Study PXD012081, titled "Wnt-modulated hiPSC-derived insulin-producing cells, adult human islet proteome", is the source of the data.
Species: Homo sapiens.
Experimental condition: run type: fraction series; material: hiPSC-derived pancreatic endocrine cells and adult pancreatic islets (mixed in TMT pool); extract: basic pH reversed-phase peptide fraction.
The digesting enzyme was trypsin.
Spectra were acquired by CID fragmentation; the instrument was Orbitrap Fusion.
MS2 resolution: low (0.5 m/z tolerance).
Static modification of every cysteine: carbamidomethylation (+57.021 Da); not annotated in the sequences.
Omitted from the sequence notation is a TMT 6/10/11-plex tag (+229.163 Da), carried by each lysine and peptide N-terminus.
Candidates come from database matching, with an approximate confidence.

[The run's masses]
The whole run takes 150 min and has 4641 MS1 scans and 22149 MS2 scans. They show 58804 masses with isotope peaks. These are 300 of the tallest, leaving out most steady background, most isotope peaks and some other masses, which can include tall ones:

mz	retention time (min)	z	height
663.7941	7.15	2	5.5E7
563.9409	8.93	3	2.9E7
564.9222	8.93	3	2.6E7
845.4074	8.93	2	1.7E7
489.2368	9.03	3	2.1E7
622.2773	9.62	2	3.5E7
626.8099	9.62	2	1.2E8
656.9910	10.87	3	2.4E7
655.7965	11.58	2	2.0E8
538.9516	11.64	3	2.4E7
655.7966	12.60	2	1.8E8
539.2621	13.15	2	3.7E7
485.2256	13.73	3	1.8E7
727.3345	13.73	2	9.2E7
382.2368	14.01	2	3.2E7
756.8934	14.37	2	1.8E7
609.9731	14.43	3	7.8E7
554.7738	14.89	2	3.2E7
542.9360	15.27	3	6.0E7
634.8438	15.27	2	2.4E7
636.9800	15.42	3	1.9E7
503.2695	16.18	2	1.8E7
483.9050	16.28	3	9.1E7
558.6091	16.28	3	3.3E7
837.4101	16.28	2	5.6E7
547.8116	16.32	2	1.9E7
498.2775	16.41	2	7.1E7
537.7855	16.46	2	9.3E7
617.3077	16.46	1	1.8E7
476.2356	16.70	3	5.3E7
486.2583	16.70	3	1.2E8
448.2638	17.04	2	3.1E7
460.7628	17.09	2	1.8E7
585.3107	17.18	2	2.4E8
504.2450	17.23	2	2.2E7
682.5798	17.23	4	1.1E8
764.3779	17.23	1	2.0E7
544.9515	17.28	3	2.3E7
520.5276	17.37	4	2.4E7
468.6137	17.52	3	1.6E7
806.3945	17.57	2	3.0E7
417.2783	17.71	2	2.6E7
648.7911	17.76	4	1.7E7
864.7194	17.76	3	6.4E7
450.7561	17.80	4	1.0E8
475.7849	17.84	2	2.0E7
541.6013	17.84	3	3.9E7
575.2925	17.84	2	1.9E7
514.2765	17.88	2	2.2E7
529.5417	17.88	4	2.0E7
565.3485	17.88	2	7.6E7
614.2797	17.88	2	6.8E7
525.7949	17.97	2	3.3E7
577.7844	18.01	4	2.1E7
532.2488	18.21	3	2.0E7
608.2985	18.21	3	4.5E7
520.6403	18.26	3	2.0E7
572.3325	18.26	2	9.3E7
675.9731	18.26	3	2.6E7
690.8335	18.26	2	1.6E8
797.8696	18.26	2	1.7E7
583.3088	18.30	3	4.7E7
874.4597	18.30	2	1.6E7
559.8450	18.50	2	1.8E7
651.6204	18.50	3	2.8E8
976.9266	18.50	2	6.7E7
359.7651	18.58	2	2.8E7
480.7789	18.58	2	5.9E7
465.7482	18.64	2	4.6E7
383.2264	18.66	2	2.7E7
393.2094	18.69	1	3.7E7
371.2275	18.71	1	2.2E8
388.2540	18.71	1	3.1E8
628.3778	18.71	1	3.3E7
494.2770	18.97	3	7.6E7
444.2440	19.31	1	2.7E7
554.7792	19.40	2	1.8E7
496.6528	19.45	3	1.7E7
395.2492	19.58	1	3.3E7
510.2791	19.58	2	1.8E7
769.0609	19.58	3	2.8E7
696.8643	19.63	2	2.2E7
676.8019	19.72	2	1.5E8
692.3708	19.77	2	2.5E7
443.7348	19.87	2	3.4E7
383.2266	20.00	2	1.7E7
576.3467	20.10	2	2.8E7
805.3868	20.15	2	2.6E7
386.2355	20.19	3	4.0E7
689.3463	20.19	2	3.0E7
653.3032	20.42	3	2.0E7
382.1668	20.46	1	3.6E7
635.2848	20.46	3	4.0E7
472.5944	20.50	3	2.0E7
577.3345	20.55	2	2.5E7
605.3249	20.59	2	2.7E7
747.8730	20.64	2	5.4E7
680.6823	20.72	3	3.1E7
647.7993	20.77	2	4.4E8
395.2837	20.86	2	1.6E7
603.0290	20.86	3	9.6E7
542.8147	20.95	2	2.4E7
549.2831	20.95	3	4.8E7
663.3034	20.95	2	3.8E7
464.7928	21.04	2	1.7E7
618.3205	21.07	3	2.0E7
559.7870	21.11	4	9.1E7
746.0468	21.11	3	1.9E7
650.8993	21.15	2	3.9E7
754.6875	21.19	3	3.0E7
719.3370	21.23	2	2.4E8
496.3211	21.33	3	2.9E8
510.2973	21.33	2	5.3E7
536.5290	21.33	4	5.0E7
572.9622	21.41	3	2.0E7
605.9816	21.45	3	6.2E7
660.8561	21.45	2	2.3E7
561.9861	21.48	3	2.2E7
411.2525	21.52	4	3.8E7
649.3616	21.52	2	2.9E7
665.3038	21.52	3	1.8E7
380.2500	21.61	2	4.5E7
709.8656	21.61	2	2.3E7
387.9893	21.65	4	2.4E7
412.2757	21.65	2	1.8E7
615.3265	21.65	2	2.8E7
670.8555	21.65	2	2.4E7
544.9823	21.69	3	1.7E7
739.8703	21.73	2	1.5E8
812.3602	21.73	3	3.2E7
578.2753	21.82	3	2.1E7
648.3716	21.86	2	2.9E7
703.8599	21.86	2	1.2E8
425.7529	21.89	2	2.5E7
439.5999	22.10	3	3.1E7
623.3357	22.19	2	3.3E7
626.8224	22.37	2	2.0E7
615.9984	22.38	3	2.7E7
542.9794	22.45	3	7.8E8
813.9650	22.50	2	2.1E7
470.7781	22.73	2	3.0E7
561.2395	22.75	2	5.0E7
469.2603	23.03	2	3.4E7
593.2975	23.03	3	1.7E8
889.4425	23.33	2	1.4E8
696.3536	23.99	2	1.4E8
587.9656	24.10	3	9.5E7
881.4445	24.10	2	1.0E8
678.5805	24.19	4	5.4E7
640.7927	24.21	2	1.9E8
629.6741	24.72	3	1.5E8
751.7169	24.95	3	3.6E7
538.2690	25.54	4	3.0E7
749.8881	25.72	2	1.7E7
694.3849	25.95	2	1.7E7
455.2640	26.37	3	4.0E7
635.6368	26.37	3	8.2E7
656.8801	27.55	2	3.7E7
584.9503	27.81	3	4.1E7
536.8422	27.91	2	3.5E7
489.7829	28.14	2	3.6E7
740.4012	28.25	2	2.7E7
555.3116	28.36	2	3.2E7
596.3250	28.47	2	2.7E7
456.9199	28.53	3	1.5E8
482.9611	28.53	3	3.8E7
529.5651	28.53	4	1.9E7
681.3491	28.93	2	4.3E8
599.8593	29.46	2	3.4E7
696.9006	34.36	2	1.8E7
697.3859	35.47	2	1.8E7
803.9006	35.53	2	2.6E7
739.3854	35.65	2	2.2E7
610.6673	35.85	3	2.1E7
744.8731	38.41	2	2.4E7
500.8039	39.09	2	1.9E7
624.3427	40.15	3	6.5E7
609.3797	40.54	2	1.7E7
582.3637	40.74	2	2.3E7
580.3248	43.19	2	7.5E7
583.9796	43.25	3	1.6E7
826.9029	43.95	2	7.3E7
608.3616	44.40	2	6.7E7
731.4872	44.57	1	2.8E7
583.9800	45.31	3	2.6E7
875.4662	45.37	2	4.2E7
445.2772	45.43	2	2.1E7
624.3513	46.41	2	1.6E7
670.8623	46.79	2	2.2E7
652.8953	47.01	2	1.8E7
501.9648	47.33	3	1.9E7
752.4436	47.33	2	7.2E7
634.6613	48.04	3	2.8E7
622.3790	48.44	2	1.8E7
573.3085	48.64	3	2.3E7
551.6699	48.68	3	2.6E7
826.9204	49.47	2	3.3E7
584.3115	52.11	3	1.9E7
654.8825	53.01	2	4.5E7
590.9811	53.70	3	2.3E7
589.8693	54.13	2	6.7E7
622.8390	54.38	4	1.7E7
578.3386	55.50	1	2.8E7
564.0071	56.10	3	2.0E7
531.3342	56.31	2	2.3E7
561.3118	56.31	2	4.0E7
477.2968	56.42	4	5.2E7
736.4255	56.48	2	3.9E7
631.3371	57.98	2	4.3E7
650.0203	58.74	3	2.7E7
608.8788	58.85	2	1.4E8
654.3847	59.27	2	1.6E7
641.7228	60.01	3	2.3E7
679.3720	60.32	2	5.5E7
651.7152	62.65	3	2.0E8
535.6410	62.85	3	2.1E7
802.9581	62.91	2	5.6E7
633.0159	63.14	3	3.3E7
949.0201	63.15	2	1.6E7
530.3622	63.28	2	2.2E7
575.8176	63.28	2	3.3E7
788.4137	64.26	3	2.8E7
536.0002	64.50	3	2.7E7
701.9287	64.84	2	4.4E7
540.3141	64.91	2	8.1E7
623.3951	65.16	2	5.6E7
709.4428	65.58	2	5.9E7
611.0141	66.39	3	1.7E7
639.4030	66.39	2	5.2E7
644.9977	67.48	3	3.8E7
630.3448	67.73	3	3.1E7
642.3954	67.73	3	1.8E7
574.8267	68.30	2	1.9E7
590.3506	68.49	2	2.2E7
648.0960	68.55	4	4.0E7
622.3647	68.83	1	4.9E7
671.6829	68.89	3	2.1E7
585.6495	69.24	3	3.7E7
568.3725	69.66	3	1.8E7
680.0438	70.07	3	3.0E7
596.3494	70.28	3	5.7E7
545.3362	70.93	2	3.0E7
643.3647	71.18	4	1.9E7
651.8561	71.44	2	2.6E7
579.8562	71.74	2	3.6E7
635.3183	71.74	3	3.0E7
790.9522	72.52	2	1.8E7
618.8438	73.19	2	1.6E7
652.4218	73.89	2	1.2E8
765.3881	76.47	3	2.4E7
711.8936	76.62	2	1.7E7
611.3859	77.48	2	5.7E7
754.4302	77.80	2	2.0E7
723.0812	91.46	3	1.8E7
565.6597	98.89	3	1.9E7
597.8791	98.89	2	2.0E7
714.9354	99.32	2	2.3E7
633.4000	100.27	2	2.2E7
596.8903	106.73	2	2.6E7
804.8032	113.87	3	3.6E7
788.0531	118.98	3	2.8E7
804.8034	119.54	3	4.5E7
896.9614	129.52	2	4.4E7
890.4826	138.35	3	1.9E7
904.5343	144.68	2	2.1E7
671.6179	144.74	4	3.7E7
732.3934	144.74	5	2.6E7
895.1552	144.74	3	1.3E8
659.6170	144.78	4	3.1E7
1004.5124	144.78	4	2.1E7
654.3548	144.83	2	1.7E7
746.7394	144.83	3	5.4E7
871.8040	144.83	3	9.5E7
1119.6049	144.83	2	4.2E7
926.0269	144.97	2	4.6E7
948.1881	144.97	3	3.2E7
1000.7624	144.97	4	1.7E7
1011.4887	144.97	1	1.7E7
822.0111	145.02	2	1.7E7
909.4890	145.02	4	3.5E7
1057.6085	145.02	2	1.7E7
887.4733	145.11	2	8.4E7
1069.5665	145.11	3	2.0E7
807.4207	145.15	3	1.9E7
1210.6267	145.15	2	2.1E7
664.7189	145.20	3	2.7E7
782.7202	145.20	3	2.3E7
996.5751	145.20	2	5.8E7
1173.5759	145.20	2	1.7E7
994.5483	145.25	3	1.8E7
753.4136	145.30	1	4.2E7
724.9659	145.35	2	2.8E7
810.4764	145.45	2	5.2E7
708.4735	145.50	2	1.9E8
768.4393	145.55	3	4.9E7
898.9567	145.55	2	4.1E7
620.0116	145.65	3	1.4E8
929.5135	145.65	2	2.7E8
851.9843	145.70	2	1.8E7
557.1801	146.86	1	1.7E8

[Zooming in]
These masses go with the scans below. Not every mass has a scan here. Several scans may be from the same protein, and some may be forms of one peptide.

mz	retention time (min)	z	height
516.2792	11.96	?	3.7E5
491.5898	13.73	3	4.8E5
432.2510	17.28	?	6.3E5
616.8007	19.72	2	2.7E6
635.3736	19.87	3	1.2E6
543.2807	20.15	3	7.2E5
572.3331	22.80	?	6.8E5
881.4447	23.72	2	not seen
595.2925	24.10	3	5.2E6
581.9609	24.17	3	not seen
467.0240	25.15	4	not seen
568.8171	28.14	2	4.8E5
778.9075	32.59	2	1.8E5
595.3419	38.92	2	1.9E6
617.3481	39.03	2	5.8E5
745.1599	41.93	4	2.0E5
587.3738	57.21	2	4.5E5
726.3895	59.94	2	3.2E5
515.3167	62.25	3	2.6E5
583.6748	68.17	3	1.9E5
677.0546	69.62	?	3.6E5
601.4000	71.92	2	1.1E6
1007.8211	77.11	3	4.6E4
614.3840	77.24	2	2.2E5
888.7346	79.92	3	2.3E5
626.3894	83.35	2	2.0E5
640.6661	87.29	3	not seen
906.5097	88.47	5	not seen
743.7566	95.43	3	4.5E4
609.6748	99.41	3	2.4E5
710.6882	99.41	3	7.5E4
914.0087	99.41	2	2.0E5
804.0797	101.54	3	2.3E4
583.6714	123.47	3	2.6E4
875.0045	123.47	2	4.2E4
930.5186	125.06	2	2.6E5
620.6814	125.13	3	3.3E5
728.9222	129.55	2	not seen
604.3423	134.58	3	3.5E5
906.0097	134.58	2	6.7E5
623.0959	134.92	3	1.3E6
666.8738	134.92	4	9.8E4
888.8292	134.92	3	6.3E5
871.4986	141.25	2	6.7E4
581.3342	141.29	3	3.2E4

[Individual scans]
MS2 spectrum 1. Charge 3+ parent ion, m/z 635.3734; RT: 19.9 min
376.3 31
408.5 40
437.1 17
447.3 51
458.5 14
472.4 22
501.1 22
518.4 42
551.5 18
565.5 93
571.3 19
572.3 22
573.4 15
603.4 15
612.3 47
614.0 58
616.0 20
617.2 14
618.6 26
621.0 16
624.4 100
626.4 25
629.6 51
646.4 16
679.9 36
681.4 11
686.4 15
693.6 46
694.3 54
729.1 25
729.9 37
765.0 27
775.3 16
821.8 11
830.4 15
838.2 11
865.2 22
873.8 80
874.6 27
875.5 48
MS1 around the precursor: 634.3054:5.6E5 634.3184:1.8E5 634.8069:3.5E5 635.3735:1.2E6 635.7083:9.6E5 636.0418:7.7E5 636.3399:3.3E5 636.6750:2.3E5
Identified fragments: y1 376.3, y2 447.3, y3 518.4, y4 646.4, y5 775.3, b2 686.4, b3²⁺ 408.5, b4²⁺ 437.1, b6²⁺ 501.1, b7²⁺ 565.5, b9²⁺ 694.3, b10²⁺ 729.9, b11²⁺ 765.0, b8-H2O²⁺ 621.0, b5²⁺ or y7-H2O²⁺ 472.4
Plausible peptides: {"KVEGAGEEQAAK": "99%"}
Source protein: Neurofilament light polypeptide (NEFL, P07196)

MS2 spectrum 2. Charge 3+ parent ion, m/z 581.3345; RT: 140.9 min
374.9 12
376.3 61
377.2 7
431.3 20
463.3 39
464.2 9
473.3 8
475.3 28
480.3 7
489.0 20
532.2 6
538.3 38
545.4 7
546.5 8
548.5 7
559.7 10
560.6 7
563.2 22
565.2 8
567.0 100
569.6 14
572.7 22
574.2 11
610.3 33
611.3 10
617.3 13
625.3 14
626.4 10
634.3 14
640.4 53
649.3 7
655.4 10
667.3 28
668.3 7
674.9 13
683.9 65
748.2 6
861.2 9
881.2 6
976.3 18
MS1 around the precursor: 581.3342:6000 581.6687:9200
Identified fragments: y1 376.3, y2 463.3, y3 610.3, y4 667.3, b4 748.2, b5²⁺ 431.3, b7²⁺ 538.3, b8²⁺ 567.0, b9²⁺ 640.4, b10²⁺ 683.9, y4-H2O 649.3, y8-H2O²⁺ 545.4, b3-H2O 617.3, b10-H2O²⁺ 674.9, b6²⁺ or y7-H2O²⁺ 489.0, y1 iso1 377.2, y2 iso1 464.2, y4 iso1 668.3
Plausible peptides: {"YQNLIDVGFSK": "99%"}
Source protein: Cell division cycle protein 23 homolog (CDC23, Q9UJX2)

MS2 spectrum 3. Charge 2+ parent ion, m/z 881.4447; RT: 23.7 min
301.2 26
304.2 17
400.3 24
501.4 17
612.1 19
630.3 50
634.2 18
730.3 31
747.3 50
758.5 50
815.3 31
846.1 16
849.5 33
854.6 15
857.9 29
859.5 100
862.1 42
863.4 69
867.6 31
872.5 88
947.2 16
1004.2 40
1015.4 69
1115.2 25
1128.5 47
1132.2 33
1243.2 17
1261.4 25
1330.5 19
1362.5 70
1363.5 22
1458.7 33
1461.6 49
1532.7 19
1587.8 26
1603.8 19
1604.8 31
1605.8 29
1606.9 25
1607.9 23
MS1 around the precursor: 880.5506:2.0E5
Identified fragments: y2 304.2, y5 634.2, y6 747.3, y8 947.2, y11 1261.4, y12 1362.5, y13 1461.6, b1 301.2, b2 400.3, b3 501.4, b4 630.3, b5 758.5, b6 815.3, b8 1015.4, b9 1128.5, b12 1458.7, b13 1587.8, y6-NH3 or a5 730.3, p-H2O²⁺ 872.5, y12 iso1 1363.5
Plausible peptides: {"AVTEQGAELSNEER": "99%"}
Source protein: 14-3-3 protein theta (YWHAQ, P27348)

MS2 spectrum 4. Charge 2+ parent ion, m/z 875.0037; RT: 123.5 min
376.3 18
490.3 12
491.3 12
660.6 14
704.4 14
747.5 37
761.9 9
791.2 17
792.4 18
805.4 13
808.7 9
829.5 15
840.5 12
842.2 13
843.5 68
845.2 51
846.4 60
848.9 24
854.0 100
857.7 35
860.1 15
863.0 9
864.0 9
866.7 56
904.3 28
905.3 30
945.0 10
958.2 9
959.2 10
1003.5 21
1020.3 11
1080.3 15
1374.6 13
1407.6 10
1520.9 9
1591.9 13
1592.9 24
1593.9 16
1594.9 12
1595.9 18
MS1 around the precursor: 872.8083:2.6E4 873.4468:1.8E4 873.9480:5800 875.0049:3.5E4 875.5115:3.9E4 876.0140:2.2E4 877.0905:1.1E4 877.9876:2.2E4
Identified fragments: y1 376.3, y5 704.4, y6 791.2, y7 904.3, b5 845.2, b6 958.2, p-NH3²⁺ 866.7
Plausible peptides: {"LNCLDISGTGLK": "90%"}
Source protein: Leucine-rich repeat-containing protein 42 (LRRC42, Q9Y546)

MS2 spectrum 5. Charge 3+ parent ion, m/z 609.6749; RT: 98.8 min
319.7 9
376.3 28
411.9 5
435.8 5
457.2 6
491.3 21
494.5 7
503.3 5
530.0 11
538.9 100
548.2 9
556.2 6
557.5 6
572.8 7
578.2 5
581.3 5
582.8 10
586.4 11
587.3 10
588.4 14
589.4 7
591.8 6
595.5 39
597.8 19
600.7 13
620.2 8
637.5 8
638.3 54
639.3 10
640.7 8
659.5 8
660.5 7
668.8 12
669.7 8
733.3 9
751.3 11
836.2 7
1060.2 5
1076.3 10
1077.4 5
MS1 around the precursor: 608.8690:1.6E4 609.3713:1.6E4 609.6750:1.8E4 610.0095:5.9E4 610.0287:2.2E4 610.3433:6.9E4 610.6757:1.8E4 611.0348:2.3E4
Identified fragments: y2 491.3, y3 638.3, y3²⁺ 319.7, y4 751.3, y5²⁺ 411.9, y8²⁺ 548.2, b4 733.3, b7²⁺ 503.3, b8 1076.3, b8²⁺ 538.9, b9²⁺ 595.5, b10²⁺ 668.8, b8-H2O²⁺ 530.0, b9-H2O²⁺ 586.4, y1 or y4²⁺ 376.3, y3 iso1 639.3
Plausible peptides: {"YNILGTNAIM(+15.99)DK": "99%"}
Source protein: Heterogeneous nuclear ribonucleoprotein U-like protein 1 (HNRNPUL1, Q9BUJ2)

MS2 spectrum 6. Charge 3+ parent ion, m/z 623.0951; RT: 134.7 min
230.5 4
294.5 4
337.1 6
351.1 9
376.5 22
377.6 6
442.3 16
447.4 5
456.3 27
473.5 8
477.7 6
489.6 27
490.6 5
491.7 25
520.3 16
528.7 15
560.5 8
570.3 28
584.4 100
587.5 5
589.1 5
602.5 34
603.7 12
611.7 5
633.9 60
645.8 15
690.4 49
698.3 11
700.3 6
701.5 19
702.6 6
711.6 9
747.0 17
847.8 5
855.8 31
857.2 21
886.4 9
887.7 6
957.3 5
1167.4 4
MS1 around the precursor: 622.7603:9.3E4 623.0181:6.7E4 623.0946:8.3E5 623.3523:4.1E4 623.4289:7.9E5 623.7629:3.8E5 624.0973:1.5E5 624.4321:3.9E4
Identified fragments: y1 376.5, y2 489.6, y3 602.5, y4 701.5, y6 886.4, b1 587.5, b1²⁺ 294.5, b2²⁺ 351.1, b4²⁺ 456.3, b5²⁺ 491.7, b6²⁺ 520.3, b8²⁺ 633.9, b9²⁺ 690.4, y9²⁺ or b7²⁺ 584.4, y1 iso1 377.6, y2 iso1 490.6, y3 iso1 603.7, y4 iso1 702.6
Plausible peptides: {"KLPLAGQVLLK": "99%"}
Source protein: Insulin-like growth factor 2 mRNA-binding protein 2 (IGF2BP2, Q9Y6M1)

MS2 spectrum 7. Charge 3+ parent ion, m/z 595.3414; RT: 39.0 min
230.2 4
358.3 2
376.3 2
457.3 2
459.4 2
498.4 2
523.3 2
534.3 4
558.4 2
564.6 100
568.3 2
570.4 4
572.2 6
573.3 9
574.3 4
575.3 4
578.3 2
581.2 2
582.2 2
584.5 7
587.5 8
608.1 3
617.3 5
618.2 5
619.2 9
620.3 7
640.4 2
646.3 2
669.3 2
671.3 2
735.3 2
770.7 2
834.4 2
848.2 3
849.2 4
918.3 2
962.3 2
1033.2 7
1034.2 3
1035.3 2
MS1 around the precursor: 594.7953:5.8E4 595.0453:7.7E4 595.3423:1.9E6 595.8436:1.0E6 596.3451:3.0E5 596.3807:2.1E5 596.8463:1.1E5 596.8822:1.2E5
Identified fragments: none
Plausible peptides: unknown

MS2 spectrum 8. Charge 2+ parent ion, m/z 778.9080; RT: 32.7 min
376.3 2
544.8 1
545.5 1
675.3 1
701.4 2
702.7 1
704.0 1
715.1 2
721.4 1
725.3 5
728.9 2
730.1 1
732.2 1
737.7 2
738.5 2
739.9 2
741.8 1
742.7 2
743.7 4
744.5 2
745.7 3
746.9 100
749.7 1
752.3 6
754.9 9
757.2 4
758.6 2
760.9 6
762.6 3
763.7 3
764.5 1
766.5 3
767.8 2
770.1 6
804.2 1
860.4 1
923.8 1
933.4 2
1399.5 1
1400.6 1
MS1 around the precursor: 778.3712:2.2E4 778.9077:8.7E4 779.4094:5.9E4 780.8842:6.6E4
Identified fragments: b6 933.4, p-H2O²⁺ 770.1
Plausible peptides: {"ATCLEEM(+15.99)TK": "90%"}
Source protein: Queuine tRNA-ribosyltransferase catalytic subunit 1 (QTRT1, Q9BXR0)

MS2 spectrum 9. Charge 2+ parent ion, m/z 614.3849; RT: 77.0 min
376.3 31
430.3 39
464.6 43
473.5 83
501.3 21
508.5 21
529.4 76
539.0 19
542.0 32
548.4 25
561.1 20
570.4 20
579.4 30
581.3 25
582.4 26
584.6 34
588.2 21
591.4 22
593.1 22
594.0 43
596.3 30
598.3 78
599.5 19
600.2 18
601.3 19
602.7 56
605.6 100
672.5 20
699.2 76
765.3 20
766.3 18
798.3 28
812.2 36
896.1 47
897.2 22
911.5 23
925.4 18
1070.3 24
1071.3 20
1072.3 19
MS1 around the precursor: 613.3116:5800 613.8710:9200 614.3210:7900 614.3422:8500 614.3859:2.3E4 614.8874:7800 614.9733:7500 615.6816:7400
Identified fragments: y6 699.2, y7 798.3, y8 911.5, b2 430.3, b3 529.4, b6 812.2, b7 925.4, a3 501.3, p-H2O²⁺ 605.6
Plausible peptides: {"SLVPSVLQR": "99%"}
Source protein: Cryptic family protein 1B (CFC1B, P0CG36) (or a close relative)

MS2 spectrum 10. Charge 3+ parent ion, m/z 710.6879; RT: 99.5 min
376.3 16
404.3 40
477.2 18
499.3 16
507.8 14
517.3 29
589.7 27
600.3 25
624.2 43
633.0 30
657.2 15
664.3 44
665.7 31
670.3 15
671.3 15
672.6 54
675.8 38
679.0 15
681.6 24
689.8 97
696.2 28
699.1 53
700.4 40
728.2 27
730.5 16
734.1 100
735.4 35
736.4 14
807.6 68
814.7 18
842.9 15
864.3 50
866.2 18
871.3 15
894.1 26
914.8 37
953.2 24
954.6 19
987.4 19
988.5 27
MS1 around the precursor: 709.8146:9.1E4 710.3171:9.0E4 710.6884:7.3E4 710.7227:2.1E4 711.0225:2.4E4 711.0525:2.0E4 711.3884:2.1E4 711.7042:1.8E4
Identified fragments: y3 404.3, y4 517.3, y5 664.3, y6 735.4, y8²⁺ 477.2, b4 600.3, b5 728.2, b8²⁺ 507.8, b10²⁺ 633.0, b12²⁺ 734.1, b13²⁺ 807.6, b14²⁺ 864.3, b15²⁺ 914.8, y6 iso1 736.4
Plausible peptides: {"EVAAQGNDYSMAFLTQR": "99%"}
Source protein: E1A-binding protein p400 (EP400, Q96L91)

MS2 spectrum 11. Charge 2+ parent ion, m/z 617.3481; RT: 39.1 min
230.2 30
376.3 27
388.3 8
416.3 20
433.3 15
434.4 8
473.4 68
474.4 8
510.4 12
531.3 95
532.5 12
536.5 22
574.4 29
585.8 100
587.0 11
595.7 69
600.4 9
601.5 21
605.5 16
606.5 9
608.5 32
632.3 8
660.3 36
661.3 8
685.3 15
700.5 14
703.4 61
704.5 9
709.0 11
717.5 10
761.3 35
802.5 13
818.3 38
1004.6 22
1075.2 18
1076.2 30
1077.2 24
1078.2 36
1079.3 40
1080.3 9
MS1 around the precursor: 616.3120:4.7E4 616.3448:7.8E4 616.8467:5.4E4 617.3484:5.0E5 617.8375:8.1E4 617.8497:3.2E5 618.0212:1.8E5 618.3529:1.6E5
Identified fragments: none
Plausible peptides: no reliable match

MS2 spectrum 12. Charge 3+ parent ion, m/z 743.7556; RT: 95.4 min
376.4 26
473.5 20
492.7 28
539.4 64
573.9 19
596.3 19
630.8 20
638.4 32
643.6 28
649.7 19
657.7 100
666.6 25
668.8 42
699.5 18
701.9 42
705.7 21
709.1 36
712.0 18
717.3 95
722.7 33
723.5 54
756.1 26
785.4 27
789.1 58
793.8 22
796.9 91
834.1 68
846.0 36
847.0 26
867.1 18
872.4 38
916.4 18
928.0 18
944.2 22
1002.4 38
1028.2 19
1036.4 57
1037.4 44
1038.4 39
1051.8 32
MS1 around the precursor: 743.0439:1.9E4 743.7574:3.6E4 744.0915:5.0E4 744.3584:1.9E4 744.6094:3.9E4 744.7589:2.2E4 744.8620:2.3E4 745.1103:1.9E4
Identified fragments: y1 376.4, y2 539.4, y3 638.4, y4 785.4, y5 916.4, y13²⁺ 944.2, b5²⁺ 492.7, b9²⁺ 657.7, b11²⁺ 796.9, b12²⁺ 846.0, b13²⁺ 928.0
Plausible peptides: {"LKGPEGGSEMFVYK": "99%"}
Source protein: Rho guanine nucleotide exchange factor 40 (ARHGEF40, Q8TER5)

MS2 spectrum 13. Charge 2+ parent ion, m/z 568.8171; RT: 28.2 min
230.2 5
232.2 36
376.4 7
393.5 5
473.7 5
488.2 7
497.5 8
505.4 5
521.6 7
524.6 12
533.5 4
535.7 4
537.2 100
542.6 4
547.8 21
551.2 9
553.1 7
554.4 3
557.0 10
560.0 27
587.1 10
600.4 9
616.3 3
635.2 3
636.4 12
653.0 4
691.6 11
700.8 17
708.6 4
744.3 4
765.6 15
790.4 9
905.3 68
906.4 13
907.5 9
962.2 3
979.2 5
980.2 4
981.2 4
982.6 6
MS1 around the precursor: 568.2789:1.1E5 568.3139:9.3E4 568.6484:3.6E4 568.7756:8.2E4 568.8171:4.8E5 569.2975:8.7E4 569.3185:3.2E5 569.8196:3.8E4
Identified fragments: y2 232.2, y6 616.3, y7 744.3, b1 393.5, b4 691.6, b5 790.4, b6 905.3, p-H2O²⁺ 560.0, b6 iso1 906.4
Plausible peptides: {"YQGLVDGR": "95%"}
Source protein: Hypermethylated in cancer 2 protein (HIC2, Q96JB3)

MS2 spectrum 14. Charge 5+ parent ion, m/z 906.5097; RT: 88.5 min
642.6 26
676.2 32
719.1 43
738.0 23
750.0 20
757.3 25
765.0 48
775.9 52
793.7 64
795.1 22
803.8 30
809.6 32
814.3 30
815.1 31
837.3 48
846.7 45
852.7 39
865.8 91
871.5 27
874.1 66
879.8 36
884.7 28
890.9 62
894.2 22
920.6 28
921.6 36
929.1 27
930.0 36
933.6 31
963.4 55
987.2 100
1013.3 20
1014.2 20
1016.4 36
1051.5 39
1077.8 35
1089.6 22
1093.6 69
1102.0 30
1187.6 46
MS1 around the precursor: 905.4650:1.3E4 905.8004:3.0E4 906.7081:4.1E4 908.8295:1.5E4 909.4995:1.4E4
Identified fragments: y7 757.3, y17²⁺ 987.2, y18²⁺ 1051.5, y19²⁺ 1102.0, y21²⁺ 1187.6, b8²⁺ 750.0, b12²⁺ 963.4, b14²⁺ 1077.8, b18³⁺ 852.7
Plausible peptides: {"KPLVTGSKEPSITQGNTEDQGSGPSETKPVVSISR isolated at M+1": "90%"}
Source protein: Conserved oligomeric Golgi complex subunit 2 (COG2, Q14746)

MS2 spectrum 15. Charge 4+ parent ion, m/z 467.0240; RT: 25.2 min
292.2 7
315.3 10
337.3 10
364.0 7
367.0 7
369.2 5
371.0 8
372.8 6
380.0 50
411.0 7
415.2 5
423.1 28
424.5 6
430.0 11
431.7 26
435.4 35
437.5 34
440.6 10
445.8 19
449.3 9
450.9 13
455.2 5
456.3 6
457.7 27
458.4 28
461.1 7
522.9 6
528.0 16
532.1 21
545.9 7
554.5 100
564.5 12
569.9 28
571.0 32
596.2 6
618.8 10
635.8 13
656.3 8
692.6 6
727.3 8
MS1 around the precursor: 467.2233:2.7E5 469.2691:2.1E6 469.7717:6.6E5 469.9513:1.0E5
Identified fragments: y3²⁺ 315.3, y4²⁺ 380.0, y5²⁺ 437.5, b5²⁺ 554.5, b6²⁺ 618.8, b7³⁺ 532.1, b8³⁺ 564.5
Plausible peptides: {"EFEKDEKPR": "90%"}
Source protein: Peptidyl-prolyl cis-trans isomerase FKBP7 (FKBP7, Q9Y680)

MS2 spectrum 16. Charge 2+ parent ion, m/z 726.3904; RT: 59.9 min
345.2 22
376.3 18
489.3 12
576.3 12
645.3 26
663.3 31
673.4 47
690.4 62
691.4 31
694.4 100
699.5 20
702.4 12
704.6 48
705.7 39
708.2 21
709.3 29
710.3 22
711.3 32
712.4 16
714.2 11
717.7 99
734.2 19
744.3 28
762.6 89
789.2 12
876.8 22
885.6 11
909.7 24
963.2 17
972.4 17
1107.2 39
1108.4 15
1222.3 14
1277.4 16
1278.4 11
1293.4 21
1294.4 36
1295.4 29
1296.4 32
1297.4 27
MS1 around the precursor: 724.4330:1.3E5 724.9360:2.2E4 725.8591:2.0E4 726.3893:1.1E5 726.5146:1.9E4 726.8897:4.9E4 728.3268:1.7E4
Identified fragments: y6 690.4, y7 789.2, y11 1107.2, b1 345.2, b3 489.3, b4 576.3, b5 663.3, b6 762.6, b8 972.4, y3-NH3 376.3, b5-H2O 645.3, b6-H2O 744.3, p-H2O²⁺ 717.7, y6 iso1 691.4, y11 iso1 1108.4
Plausible peptides: {"DGSSSVPLSFAR": "99%"}
Source protein: Nucleolar MIF4G domain-containing protein 1 (NOM1, Q5C9Z4)

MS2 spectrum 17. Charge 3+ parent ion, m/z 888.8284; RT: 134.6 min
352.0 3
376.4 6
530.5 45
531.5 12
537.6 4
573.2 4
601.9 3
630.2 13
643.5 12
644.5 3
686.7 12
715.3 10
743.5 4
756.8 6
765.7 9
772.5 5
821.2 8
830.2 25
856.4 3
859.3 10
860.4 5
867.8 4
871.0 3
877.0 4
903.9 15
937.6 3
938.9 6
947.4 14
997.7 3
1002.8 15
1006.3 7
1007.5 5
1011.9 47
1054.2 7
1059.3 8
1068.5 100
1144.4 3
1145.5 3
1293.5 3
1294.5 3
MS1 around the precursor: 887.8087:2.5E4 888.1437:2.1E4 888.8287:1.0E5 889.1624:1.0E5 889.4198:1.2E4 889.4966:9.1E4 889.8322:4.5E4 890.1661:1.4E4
Identified fragments: y1 376.4, y3 530.5, y4 643.5, y5 772.5, y6 859.3, b2²⁺ 352.0, b5²⁺ 537.6, b8²⁺ 630.2, b9²⁺ 686.7, b10²⁺ 715.3, b11²⁺ 765.7, b12²⁺ 830.2, b13²⁺ 903.9, b14²⁺ 947.4, b15²⁺ 1011.9, b16²⁺ 1068.5, b15-H2O²⁺ 1002.8, b16-H2O²⁺ 1059.3, y3 iso1 531.5, y4 iso1 644.5, y6 iso1 860.4
Plausible peptides: {"KDLEEAGGLGTEFSELPGK": "99%"}
Source protein: Nestin (NES, P48681)

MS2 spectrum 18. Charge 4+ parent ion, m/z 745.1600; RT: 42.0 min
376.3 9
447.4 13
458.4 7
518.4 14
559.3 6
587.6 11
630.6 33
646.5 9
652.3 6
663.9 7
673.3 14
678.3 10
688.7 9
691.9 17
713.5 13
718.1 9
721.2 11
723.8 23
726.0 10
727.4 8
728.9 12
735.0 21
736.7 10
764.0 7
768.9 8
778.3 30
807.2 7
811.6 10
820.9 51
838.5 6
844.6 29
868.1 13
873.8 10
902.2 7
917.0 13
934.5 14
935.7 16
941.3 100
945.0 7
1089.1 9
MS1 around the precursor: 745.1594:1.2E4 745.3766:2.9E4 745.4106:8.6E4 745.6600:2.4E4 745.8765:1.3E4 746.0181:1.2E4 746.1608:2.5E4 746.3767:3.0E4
Compared with scan 1, the neutral mass is about 1073.51 Da heavier. Recurring here: scan 1's y1, y2, y3 and y4. Moved by the same mass, divided by the ion's charge: that scan's b3²⁺ to 945.0 (b10²⁺ here).
Identified fragments: y1 376.3, y2 447.4, y3 518.4, y4 646.5, y13³⁺ 678.3, y14³⁺ 721.2, y16³⁺ 807.2, b3 559.3, b7²⁺ 652.3, b9³⁺ 587.6, b10²⁺ 945.0, b10³⁺ 630.6, b12³⁺ 673.3, b15³⁺ 778.3, b16³⁺ 820.9
Plausible peptides: {"EAEEEEKKVEGAGEEQAAK": "99%"}
Source protein: Neurofilament light polypeptide (NEFL, P07196)

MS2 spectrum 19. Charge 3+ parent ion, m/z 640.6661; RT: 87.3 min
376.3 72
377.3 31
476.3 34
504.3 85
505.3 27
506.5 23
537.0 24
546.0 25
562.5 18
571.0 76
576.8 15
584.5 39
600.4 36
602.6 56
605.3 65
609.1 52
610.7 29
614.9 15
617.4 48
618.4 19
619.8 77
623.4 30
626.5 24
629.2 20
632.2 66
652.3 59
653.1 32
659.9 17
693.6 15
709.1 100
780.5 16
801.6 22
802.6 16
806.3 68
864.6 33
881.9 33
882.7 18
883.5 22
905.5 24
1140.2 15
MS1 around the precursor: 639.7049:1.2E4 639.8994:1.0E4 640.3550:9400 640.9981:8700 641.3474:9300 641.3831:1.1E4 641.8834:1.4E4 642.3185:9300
Identified fragments: y1 376.3, y2 504.3, y3 617.4, y4 780.5, b5 864.6, b7²⁺ 571.0, b8²⁺ 652.3, b9²⁺ 709.1, y2 iso1 505.3, y3 iso1 618.4
Plausible peptides: {"YDNLEM(+15.99)EYLQK": "99%"}
Source protein: Nuclear pore complex protein Nup133 (NUP133, Q8WUM0)

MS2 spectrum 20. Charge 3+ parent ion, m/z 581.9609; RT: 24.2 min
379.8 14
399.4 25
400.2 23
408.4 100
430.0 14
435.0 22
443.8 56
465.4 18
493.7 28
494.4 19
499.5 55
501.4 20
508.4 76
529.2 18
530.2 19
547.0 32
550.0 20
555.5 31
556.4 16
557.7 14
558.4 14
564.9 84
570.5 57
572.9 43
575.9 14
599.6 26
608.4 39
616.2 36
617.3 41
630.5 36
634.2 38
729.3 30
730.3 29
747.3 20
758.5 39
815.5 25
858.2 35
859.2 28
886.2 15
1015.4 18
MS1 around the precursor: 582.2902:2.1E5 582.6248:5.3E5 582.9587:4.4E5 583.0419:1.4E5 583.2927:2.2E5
Identified fragments: y4 547.0, y5 616.2, y6 729.3, y7 858.2, y7²⁺ 430.0, y8²⁺ 465.4, y9²⁺ 493.7, y10²⁺ 557.7, b3 501.4, b4 630.5, b5 758.5, b6 815.5, b7²⁺ 443.8, b8 1015.4, b8²⁺ 508.4, b9²⁺ 564.9, b10²⁺ 599.6, y4-H2O 529.2, y4-NH3 530.2, b8-H2O²⁺ 499.5, p-H2O³⁺ 575.9
Plausible peptides: {"AVTEQGAELS(-18.01)NEER": "35%", "AVTEQGAELSNEE(-18.01)R": "30%", "AVTEQGAELSNE(-18.01)ER": "10%", "AVTEQGAE(-18.01)LSNEER": "10%"}
Same sequence; the site is what is uncertain.
Source protein: 14-3-3 protein theta (YWHAQ, P27348)

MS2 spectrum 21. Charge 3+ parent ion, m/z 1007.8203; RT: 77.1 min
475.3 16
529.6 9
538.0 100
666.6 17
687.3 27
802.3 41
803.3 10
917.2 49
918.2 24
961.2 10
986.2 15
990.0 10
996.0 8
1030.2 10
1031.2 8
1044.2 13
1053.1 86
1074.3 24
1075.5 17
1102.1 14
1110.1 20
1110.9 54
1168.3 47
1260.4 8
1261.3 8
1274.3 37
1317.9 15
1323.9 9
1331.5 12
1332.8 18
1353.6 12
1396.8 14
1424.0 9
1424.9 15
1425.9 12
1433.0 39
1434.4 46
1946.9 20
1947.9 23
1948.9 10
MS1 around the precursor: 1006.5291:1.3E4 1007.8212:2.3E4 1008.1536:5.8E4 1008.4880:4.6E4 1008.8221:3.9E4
Identified fragments: y6 961.2, y7 1074.3, y7²⁺ 538.0, y9 1260.4, y10 1331.5, y10²⁺ 666.6, y17²⁺ 1053.1, y18²⁺ 1110.9, y19²⁺ 1168.3, y21²⁺ 1274.3, y22²⁺ 1317.9, y23²⁺ 1353.6, b3 475.3, b5 687.3, b6 802.3, b23²⁺ 1323.9, y17-H2O²⁺ 1044.2, b16²⁺ or b7 917.2, b6 iso1 803.3, y9 iso1 1261.3
Plausible peptides: {"SASPDDDLGSSNWEAADLGNEERK": "99%"}
Source protein: Small acidic protein (SMAP, O00193)

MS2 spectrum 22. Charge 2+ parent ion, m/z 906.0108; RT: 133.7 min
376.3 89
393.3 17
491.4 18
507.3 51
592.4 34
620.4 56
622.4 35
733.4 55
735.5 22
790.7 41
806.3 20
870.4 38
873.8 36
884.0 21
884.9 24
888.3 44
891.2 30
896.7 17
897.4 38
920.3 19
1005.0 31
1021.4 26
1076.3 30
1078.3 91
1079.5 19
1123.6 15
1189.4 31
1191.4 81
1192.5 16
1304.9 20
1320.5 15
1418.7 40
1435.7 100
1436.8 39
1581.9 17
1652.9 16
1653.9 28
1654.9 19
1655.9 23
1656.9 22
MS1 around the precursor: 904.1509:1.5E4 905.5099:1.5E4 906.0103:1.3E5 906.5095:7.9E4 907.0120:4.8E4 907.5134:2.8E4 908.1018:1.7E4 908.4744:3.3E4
Compared with scan 5, this peptide measures about 16.00 Da lighter. Recurring here: that scan's b4, b8 and y2. Shifted by that mass: scan 5's y3 to 622.4, y4 to 735.5.
Identified fragments: y1 376.3, y2 491.4, y3 622.4, y4 735.5, y5 806.3, y6 920.3, y7 1021.4, y8 1078.3, y9 1191.4, y10 1304.9, y11 1418.7, b1 393.3, b2 507.3, b3 620.4, b4 733.4, b6 891.2, b8 1076.3, b9 1189.4, b10 1320.5, b11 1435.7, a3 592.4, p-H2O²⁺ 897.4, y9 iso1 1192.5, b11 iso1 1436.8
Plausible peptides: {"YNILGTNAIMDK": "99%"}
Source protein: Heterogeneous nuclear ribonucleoprotein U-like protein 1 (HNRNPUL1, Q9BUJ2)

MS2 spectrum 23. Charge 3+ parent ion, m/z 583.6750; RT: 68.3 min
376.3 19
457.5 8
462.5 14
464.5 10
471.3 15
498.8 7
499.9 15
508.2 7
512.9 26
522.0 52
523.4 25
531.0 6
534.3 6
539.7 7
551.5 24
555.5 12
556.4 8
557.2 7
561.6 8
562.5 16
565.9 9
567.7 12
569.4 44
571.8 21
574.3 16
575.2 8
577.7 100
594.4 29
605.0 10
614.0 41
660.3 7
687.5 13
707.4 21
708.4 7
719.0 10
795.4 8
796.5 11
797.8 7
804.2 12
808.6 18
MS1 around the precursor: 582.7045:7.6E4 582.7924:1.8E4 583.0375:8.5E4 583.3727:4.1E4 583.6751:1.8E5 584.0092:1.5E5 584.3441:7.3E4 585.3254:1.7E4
Identified fragments: y1 376.3, y2 523.4, y3 594.4, y4 707.4, y5 808.6, b7²⁺ 471.3, b8²⁺ 522.0, b10²⁺ 614.0, b7-H2O²⁺ 462.5, b8-H2O²⁺ 512.9, b9-H2O²⁺ 569.4, b10-H2O²⁺ 605.0, b11²⁺ or y10-H2O²⁺ 687.5, p-H2O³⁺ 577.7, y4 iso1 708.4
Plausible peptides: {"AGPVYSHTLAFK": "99%"}
Source protein: TELO2-interacting protein 1 homolog (TTI1, O43156)

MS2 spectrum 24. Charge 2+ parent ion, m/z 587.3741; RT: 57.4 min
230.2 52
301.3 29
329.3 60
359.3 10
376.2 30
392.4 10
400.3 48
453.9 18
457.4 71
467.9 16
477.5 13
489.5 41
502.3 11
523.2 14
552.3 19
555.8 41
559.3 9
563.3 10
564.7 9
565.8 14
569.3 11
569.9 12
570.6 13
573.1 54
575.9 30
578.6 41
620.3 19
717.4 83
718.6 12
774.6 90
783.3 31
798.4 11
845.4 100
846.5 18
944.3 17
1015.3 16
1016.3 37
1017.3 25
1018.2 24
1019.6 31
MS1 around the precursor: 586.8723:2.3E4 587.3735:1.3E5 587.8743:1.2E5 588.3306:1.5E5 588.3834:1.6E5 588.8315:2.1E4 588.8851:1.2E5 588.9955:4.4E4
Identified fragments: y1 376.2, y2 523.2, y3 620.3, y4 717.4, y5 774.6, y6 845.4, b1 329.3, b2 400.3, b3 457.4, b6 798.4, a1 301.3, y1-NH3 or y4²⁺ 359.3, p-H2O²⁺ 578.6, y4 iso1 718.6, y6 iso1 846.5
Plausible peptides: {"VAGPPFK": "99%"}
Source protein: Mediator of RNA polymerase II transcription subunit 14 (MED14, O60244)

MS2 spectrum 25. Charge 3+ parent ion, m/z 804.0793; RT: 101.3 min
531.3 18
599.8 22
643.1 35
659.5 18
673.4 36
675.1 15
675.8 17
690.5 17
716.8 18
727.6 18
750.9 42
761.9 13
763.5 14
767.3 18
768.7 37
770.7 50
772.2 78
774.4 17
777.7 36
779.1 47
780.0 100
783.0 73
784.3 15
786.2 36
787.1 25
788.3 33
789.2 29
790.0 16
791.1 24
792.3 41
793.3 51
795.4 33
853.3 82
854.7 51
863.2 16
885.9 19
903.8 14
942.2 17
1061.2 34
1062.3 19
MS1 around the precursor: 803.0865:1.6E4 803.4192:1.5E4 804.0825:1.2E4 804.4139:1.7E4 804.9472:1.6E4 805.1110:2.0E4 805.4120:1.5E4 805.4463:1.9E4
Identified fragments: y8 863.2, y10²⁺ 531.3, b5 853.3, b10²⁺ 675.8, b12²⁺ 774.4, b15²⁺ 903.8
Plausible peptides: {"FLYTVPNGNNPTGNSLTSER": "60%"}
Source protein: Kynurenine/alpha-aminoadipate aminotransferase, mitochondrial (AADAT, Q8N5Z0), if the peptide is right

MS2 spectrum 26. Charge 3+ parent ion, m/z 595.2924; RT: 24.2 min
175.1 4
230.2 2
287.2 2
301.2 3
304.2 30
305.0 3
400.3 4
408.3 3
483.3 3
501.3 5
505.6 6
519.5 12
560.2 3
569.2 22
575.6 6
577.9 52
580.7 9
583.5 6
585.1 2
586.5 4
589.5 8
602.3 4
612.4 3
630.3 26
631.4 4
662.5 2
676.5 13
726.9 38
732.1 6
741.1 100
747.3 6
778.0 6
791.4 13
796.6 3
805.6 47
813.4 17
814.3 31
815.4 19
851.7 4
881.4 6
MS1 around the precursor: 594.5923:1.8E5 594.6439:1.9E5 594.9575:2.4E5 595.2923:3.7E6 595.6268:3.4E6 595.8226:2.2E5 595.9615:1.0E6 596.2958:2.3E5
Compared with scan 3, this peptide measures about 21.98 Da heavier. The peaks in common include that scan's b1, b2, b3, b4, y2 and y6.
Identified fragments: y1 175.1, y2 304.2, y6 747.3, y10²⁺ 577.9, b1 301.2, b2 400.3, b3 501.3, b4 630.3, b8²⁺ 519.5, b11²⁺ 676.5, b12²⁺ 741.1, b13²⁺ 805.6, b3-H2O 483.3, b4-H2O 612.4, y10-NH3²⁺ or y10-H2O²⁺ 569.2, b4 iso1 631.4
Plausible peptides: {"AVTEQGAELSNEER with a sodium ion in place of a proton (+21.982 Da) (unlocalised)": "90%"}
Source protein: 14-3-3 protein theta (YWHAQ, P27348)

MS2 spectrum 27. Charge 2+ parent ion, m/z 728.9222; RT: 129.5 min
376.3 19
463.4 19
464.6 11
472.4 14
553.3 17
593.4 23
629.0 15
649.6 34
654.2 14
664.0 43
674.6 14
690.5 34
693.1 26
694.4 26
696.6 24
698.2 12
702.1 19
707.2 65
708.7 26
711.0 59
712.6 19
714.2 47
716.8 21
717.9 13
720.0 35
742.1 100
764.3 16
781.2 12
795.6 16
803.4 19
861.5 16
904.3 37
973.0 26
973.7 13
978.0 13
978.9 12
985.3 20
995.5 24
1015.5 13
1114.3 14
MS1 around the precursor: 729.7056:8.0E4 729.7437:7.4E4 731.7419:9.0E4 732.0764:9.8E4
Identified fragments: y5 553.3, y6 654.2, y9 985.3, y10 1114.3, b2 472.4, b4 690.5, b5 803.4, b6 904.3, p-H2O²⁺ 720.0
Plausible peptides: {"LESMLTPPIAR": "98%"}
Source protein: Fanconi anemia group D2 protein (FANCD2, Q9BXW9)

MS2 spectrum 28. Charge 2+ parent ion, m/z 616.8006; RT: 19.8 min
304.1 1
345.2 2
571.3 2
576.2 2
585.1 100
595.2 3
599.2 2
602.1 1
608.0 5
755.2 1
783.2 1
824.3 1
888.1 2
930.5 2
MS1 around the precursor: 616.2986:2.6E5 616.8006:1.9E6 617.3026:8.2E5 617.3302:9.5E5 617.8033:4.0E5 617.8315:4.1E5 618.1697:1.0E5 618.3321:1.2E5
Identified fragments: b1 345.2, b5 930.5
Plausible peptides: {"DQYFM(+15.99)QR": "90%"}
Source protein: STE20-like serine/threonine-protein kinase (SLK, Q9H2G2)

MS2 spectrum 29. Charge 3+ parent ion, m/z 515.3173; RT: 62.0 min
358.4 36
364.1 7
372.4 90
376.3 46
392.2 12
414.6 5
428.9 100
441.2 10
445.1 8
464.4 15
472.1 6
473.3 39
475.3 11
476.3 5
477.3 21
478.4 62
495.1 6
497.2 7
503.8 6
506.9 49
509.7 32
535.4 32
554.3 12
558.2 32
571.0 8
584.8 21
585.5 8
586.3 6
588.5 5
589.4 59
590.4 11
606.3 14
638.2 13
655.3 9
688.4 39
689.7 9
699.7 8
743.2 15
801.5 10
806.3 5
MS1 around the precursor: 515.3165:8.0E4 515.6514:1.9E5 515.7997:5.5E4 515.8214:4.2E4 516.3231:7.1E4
Identified fragments: y1 376.3, y2 475.3, y3 589.4, y4 688.4, y5 801.5, b3 606.3, b4 743.2, b4²⁺ 372.4, b5²⁺ 428.9, b6²⁺ 478.4, b7²⁺ 535.4, b8²⁺ 584.8, y2 iso1 476.3, y3 iso1 590.4
Plausible peptides: {"VNYHLVNVK": "99%"}
Source protein: Methylenetetrahydrofolate reductase (NADPH) (MTHFR, P42898)

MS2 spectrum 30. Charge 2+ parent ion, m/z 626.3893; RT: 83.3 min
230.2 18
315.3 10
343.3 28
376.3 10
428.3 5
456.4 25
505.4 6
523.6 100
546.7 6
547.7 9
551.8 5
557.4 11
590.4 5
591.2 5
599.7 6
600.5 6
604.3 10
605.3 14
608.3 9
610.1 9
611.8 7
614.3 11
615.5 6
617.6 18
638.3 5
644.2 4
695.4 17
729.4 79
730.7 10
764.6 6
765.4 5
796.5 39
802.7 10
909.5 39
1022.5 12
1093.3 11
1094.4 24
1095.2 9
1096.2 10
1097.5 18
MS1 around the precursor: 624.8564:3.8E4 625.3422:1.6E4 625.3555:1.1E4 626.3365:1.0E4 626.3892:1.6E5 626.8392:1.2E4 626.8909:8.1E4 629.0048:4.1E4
Identified fragments: y1 376.3, y3 638.3, y4 695.4, y5 796.5, y6 909.5, b1 343.3, b2 456.4, b3 557.4, b4 614.3, b5 729.4, y2-H2O 505.4, a1 315.3, a2 428.3, p-H2O²⁺ 617.6
Plausible peptides: {"LITGDFK": "99%"}
Source protein: TELO2-interacting protein 1 homolog (TTI1, O43156)

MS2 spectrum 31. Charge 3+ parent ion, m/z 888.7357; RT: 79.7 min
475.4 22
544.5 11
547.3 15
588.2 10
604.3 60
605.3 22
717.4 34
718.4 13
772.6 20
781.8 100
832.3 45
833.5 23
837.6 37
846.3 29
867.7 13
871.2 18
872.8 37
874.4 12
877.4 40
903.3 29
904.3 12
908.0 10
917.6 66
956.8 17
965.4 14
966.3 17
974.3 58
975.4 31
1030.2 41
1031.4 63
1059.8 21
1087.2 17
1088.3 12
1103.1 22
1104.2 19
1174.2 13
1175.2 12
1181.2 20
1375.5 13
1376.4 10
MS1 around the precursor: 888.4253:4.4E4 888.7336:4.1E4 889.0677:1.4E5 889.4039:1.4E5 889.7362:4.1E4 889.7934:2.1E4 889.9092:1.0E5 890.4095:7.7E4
Against scan 21, the neutral mass is about 357.25 Da lighter. Recurring here: that scan's b3. Moved by the same mass, divided by the ion's charge: that scan's y6 to 604.3 (y5 here), y7 to 717.4 (y6 here), y9 to 903.3 (y8 here), y10 to 974.3 (y9 here), y17²⁺ to 874.4 (y16²⁺ here).
Identified fragments: y4 547.3, y5 604.3, y6 717.4, y7 832.3, y8 903.3, y9 974.3, y10 1103.1, y16²⁺ 874.4, b3 475.4, b8 1030.2, b12 1375.5, b13²⁺ 781.8, b14²⁺ 846.3, b18²⁺ 1031.4, b19²⁺ 1059.8, b21²⁺ 1181.2, b16-H2O²⁺ 908.0, b17-H2O²⁺ 965.4, b10 or y22²⁺ 1174.2, y5 iso1 605.3, y6 iso1 718.4, y7 iso1 833.5, y8 iso1 904.3, y9 iso1 975.4, y10 iso1 1104.2, b12 iso1 1376.4
Plausible peptides: {"SASPDDDLGSSNWEAADLGNEER": "99%"}
Source protein: Small acidic protein (SMAP, O00193)

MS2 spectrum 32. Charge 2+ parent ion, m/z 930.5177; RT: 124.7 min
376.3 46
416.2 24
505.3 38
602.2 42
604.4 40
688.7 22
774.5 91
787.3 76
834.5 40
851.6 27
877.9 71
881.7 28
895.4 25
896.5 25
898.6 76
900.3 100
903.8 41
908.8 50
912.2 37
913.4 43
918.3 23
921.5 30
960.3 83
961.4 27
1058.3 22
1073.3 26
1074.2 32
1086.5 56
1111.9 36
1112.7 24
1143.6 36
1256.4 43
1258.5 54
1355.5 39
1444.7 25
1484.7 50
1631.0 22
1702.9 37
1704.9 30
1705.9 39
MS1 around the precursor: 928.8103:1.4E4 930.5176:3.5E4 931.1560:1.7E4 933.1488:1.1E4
Identified fragments: y1 376.3, y2 505.3, y3 604.4, y5 774.5, y6 960.3, y7 1073.3, y9 1258.5, y11 1444.7, b2 416.2, b4 602.2, b6 787.3, b7 900.3, b8 1086.5, b9 1143.6, b10 1256.4, b11 1355.5, b12 1484.7, p-H2O²⁺ 921.5, y6 iso1 961.4
Plausible peptides: {"GEGEGQIWGLVEK": "99%"}
Source protein: Nestin (NES, P48681)

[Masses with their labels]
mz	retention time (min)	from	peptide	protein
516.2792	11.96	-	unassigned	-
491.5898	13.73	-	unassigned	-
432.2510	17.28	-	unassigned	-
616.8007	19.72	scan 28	DQYFM(+15.99)QR	SLK
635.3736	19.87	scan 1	KVEGAGEEQAAK	NEFL
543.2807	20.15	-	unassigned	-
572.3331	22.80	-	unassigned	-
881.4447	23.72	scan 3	AVTEQGAELSNEER	YWHAQ
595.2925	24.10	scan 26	AVTEQGAELSNEER, carrying a sodium ion in place of a proton (+21.982 Da) at an undetermined site	YWHAQ
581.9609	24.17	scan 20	AVTEQGAELS(-18.01)NEER (site uncertain)	YWHAQ
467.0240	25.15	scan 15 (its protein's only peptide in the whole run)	EFEKDEKPR	FKBP7 (rests on one peptide)
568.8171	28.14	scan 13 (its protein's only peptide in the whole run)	YQGLVDGR	HIC2 (rests on one peptide)
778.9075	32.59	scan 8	ATCLEEM(+15.99)TK	QTRT1
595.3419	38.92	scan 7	unassigned	-
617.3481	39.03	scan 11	unassigned	-
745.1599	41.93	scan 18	EAEEEEKKVEGAGEEQAAK	NEFL
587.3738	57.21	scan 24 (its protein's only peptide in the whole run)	VAGPPFK	MED14 (rests on one peptide)
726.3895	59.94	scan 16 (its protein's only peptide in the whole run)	DGSSSVPLSFAR	NOM1 (rests on one peptide)
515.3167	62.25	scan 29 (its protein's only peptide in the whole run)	VNYHLVNVK	MTHFR (rests on one peptide)
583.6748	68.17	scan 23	AGPVYSHTLAFK	TTI1
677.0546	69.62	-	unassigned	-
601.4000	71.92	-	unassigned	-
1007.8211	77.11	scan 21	SASPDDDLGSSNWEAADLGNEERK	SMAP
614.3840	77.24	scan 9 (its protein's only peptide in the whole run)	SLVPSVLQR	CFC1B (or a close relative) (rests on one peptide)
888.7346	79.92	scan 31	SASPDDDLGSSNWEAADLGNEER	SMAP
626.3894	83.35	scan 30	LITGDFK	TTI1
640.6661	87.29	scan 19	YDNLEM(+15.99)EYLQK	NUP133
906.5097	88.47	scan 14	KPLVTGSKEPSITQGNTEDQGSGPSETKPVVSISR isolated at M+1	COG2
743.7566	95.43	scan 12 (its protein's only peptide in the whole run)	LKGPEGGSEMFVYK	ARHGEF40 (rests on one peptide)
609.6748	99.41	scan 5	YNILGTNAIM(+15.99)DK	HNRNPUL1
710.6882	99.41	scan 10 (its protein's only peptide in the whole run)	EVAAQGNDYSMAFLTQR	EP400 (rests on one peptide)
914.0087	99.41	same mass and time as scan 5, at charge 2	YNILGTNAIM(+15.99)DK	HNRNPUL1
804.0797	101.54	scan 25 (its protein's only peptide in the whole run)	FLYTVPNGNNPTGNSLTSER (uncertain)	AADAT, if the peptide is right (rests on one peptide)
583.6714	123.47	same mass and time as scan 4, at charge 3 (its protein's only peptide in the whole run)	LNCLDISGTGLK	LRRC42 (rests on one peptide)
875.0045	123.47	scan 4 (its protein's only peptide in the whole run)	LNCLDISGTGLK	LRRC42 (rests on one peptide)
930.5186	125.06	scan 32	GEGEGQIWGLVEK	NES
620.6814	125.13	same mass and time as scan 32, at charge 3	GEGEGQIWGLVEK	NES
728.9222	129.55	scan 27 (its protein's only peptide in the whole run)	LESMLTPPIAR	FANCD2 (rests on one peptide)
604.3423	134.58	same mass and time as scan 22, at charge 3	YNILGTNAIMDK	HNRNPUL1
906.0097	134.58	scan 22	YNILGTNAIMDK	HNRNPUL1
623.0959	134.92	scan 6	KLPLAGQVLLK	IGF2BP2
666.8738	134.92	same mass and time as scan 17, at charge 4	KDLEEAGGLGTEFSELPGK	NES
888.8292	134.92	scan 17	KDLEEAGGLGTEFSELPGK	NES
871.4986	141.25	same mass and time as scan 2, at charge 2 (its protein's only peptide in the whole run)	YQNLIDVGFSK	CDC23 (rests on one peptide)
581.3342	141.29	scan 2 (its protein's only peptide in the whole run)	YQNLIDVGFSK	CDC23 (rests on one peptide)

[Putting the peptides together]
- Scans 1 and 18: 2 peptides of Neurofilament light polypeptide (NEFL, P07196). These scans cover residues 522-540 of its 543 residues.
- Scans 17 and 32: 2 peptides of Nestin (NES, P48681). These scans cover residues 495-507 and 1142-1160 of its 1621 residues.
- Scans 21 and 31: 2 peptides of Small acidic protein (SMAP, O00193). These scans cover residues 15-38 of its 183 residues.
- Scans 23 and 30: 2 peptides of TELO2-interacting protein 1 homolog (TTI1, O43156). These scans cover residues 220-226 and 970-981 of its 1089 residues.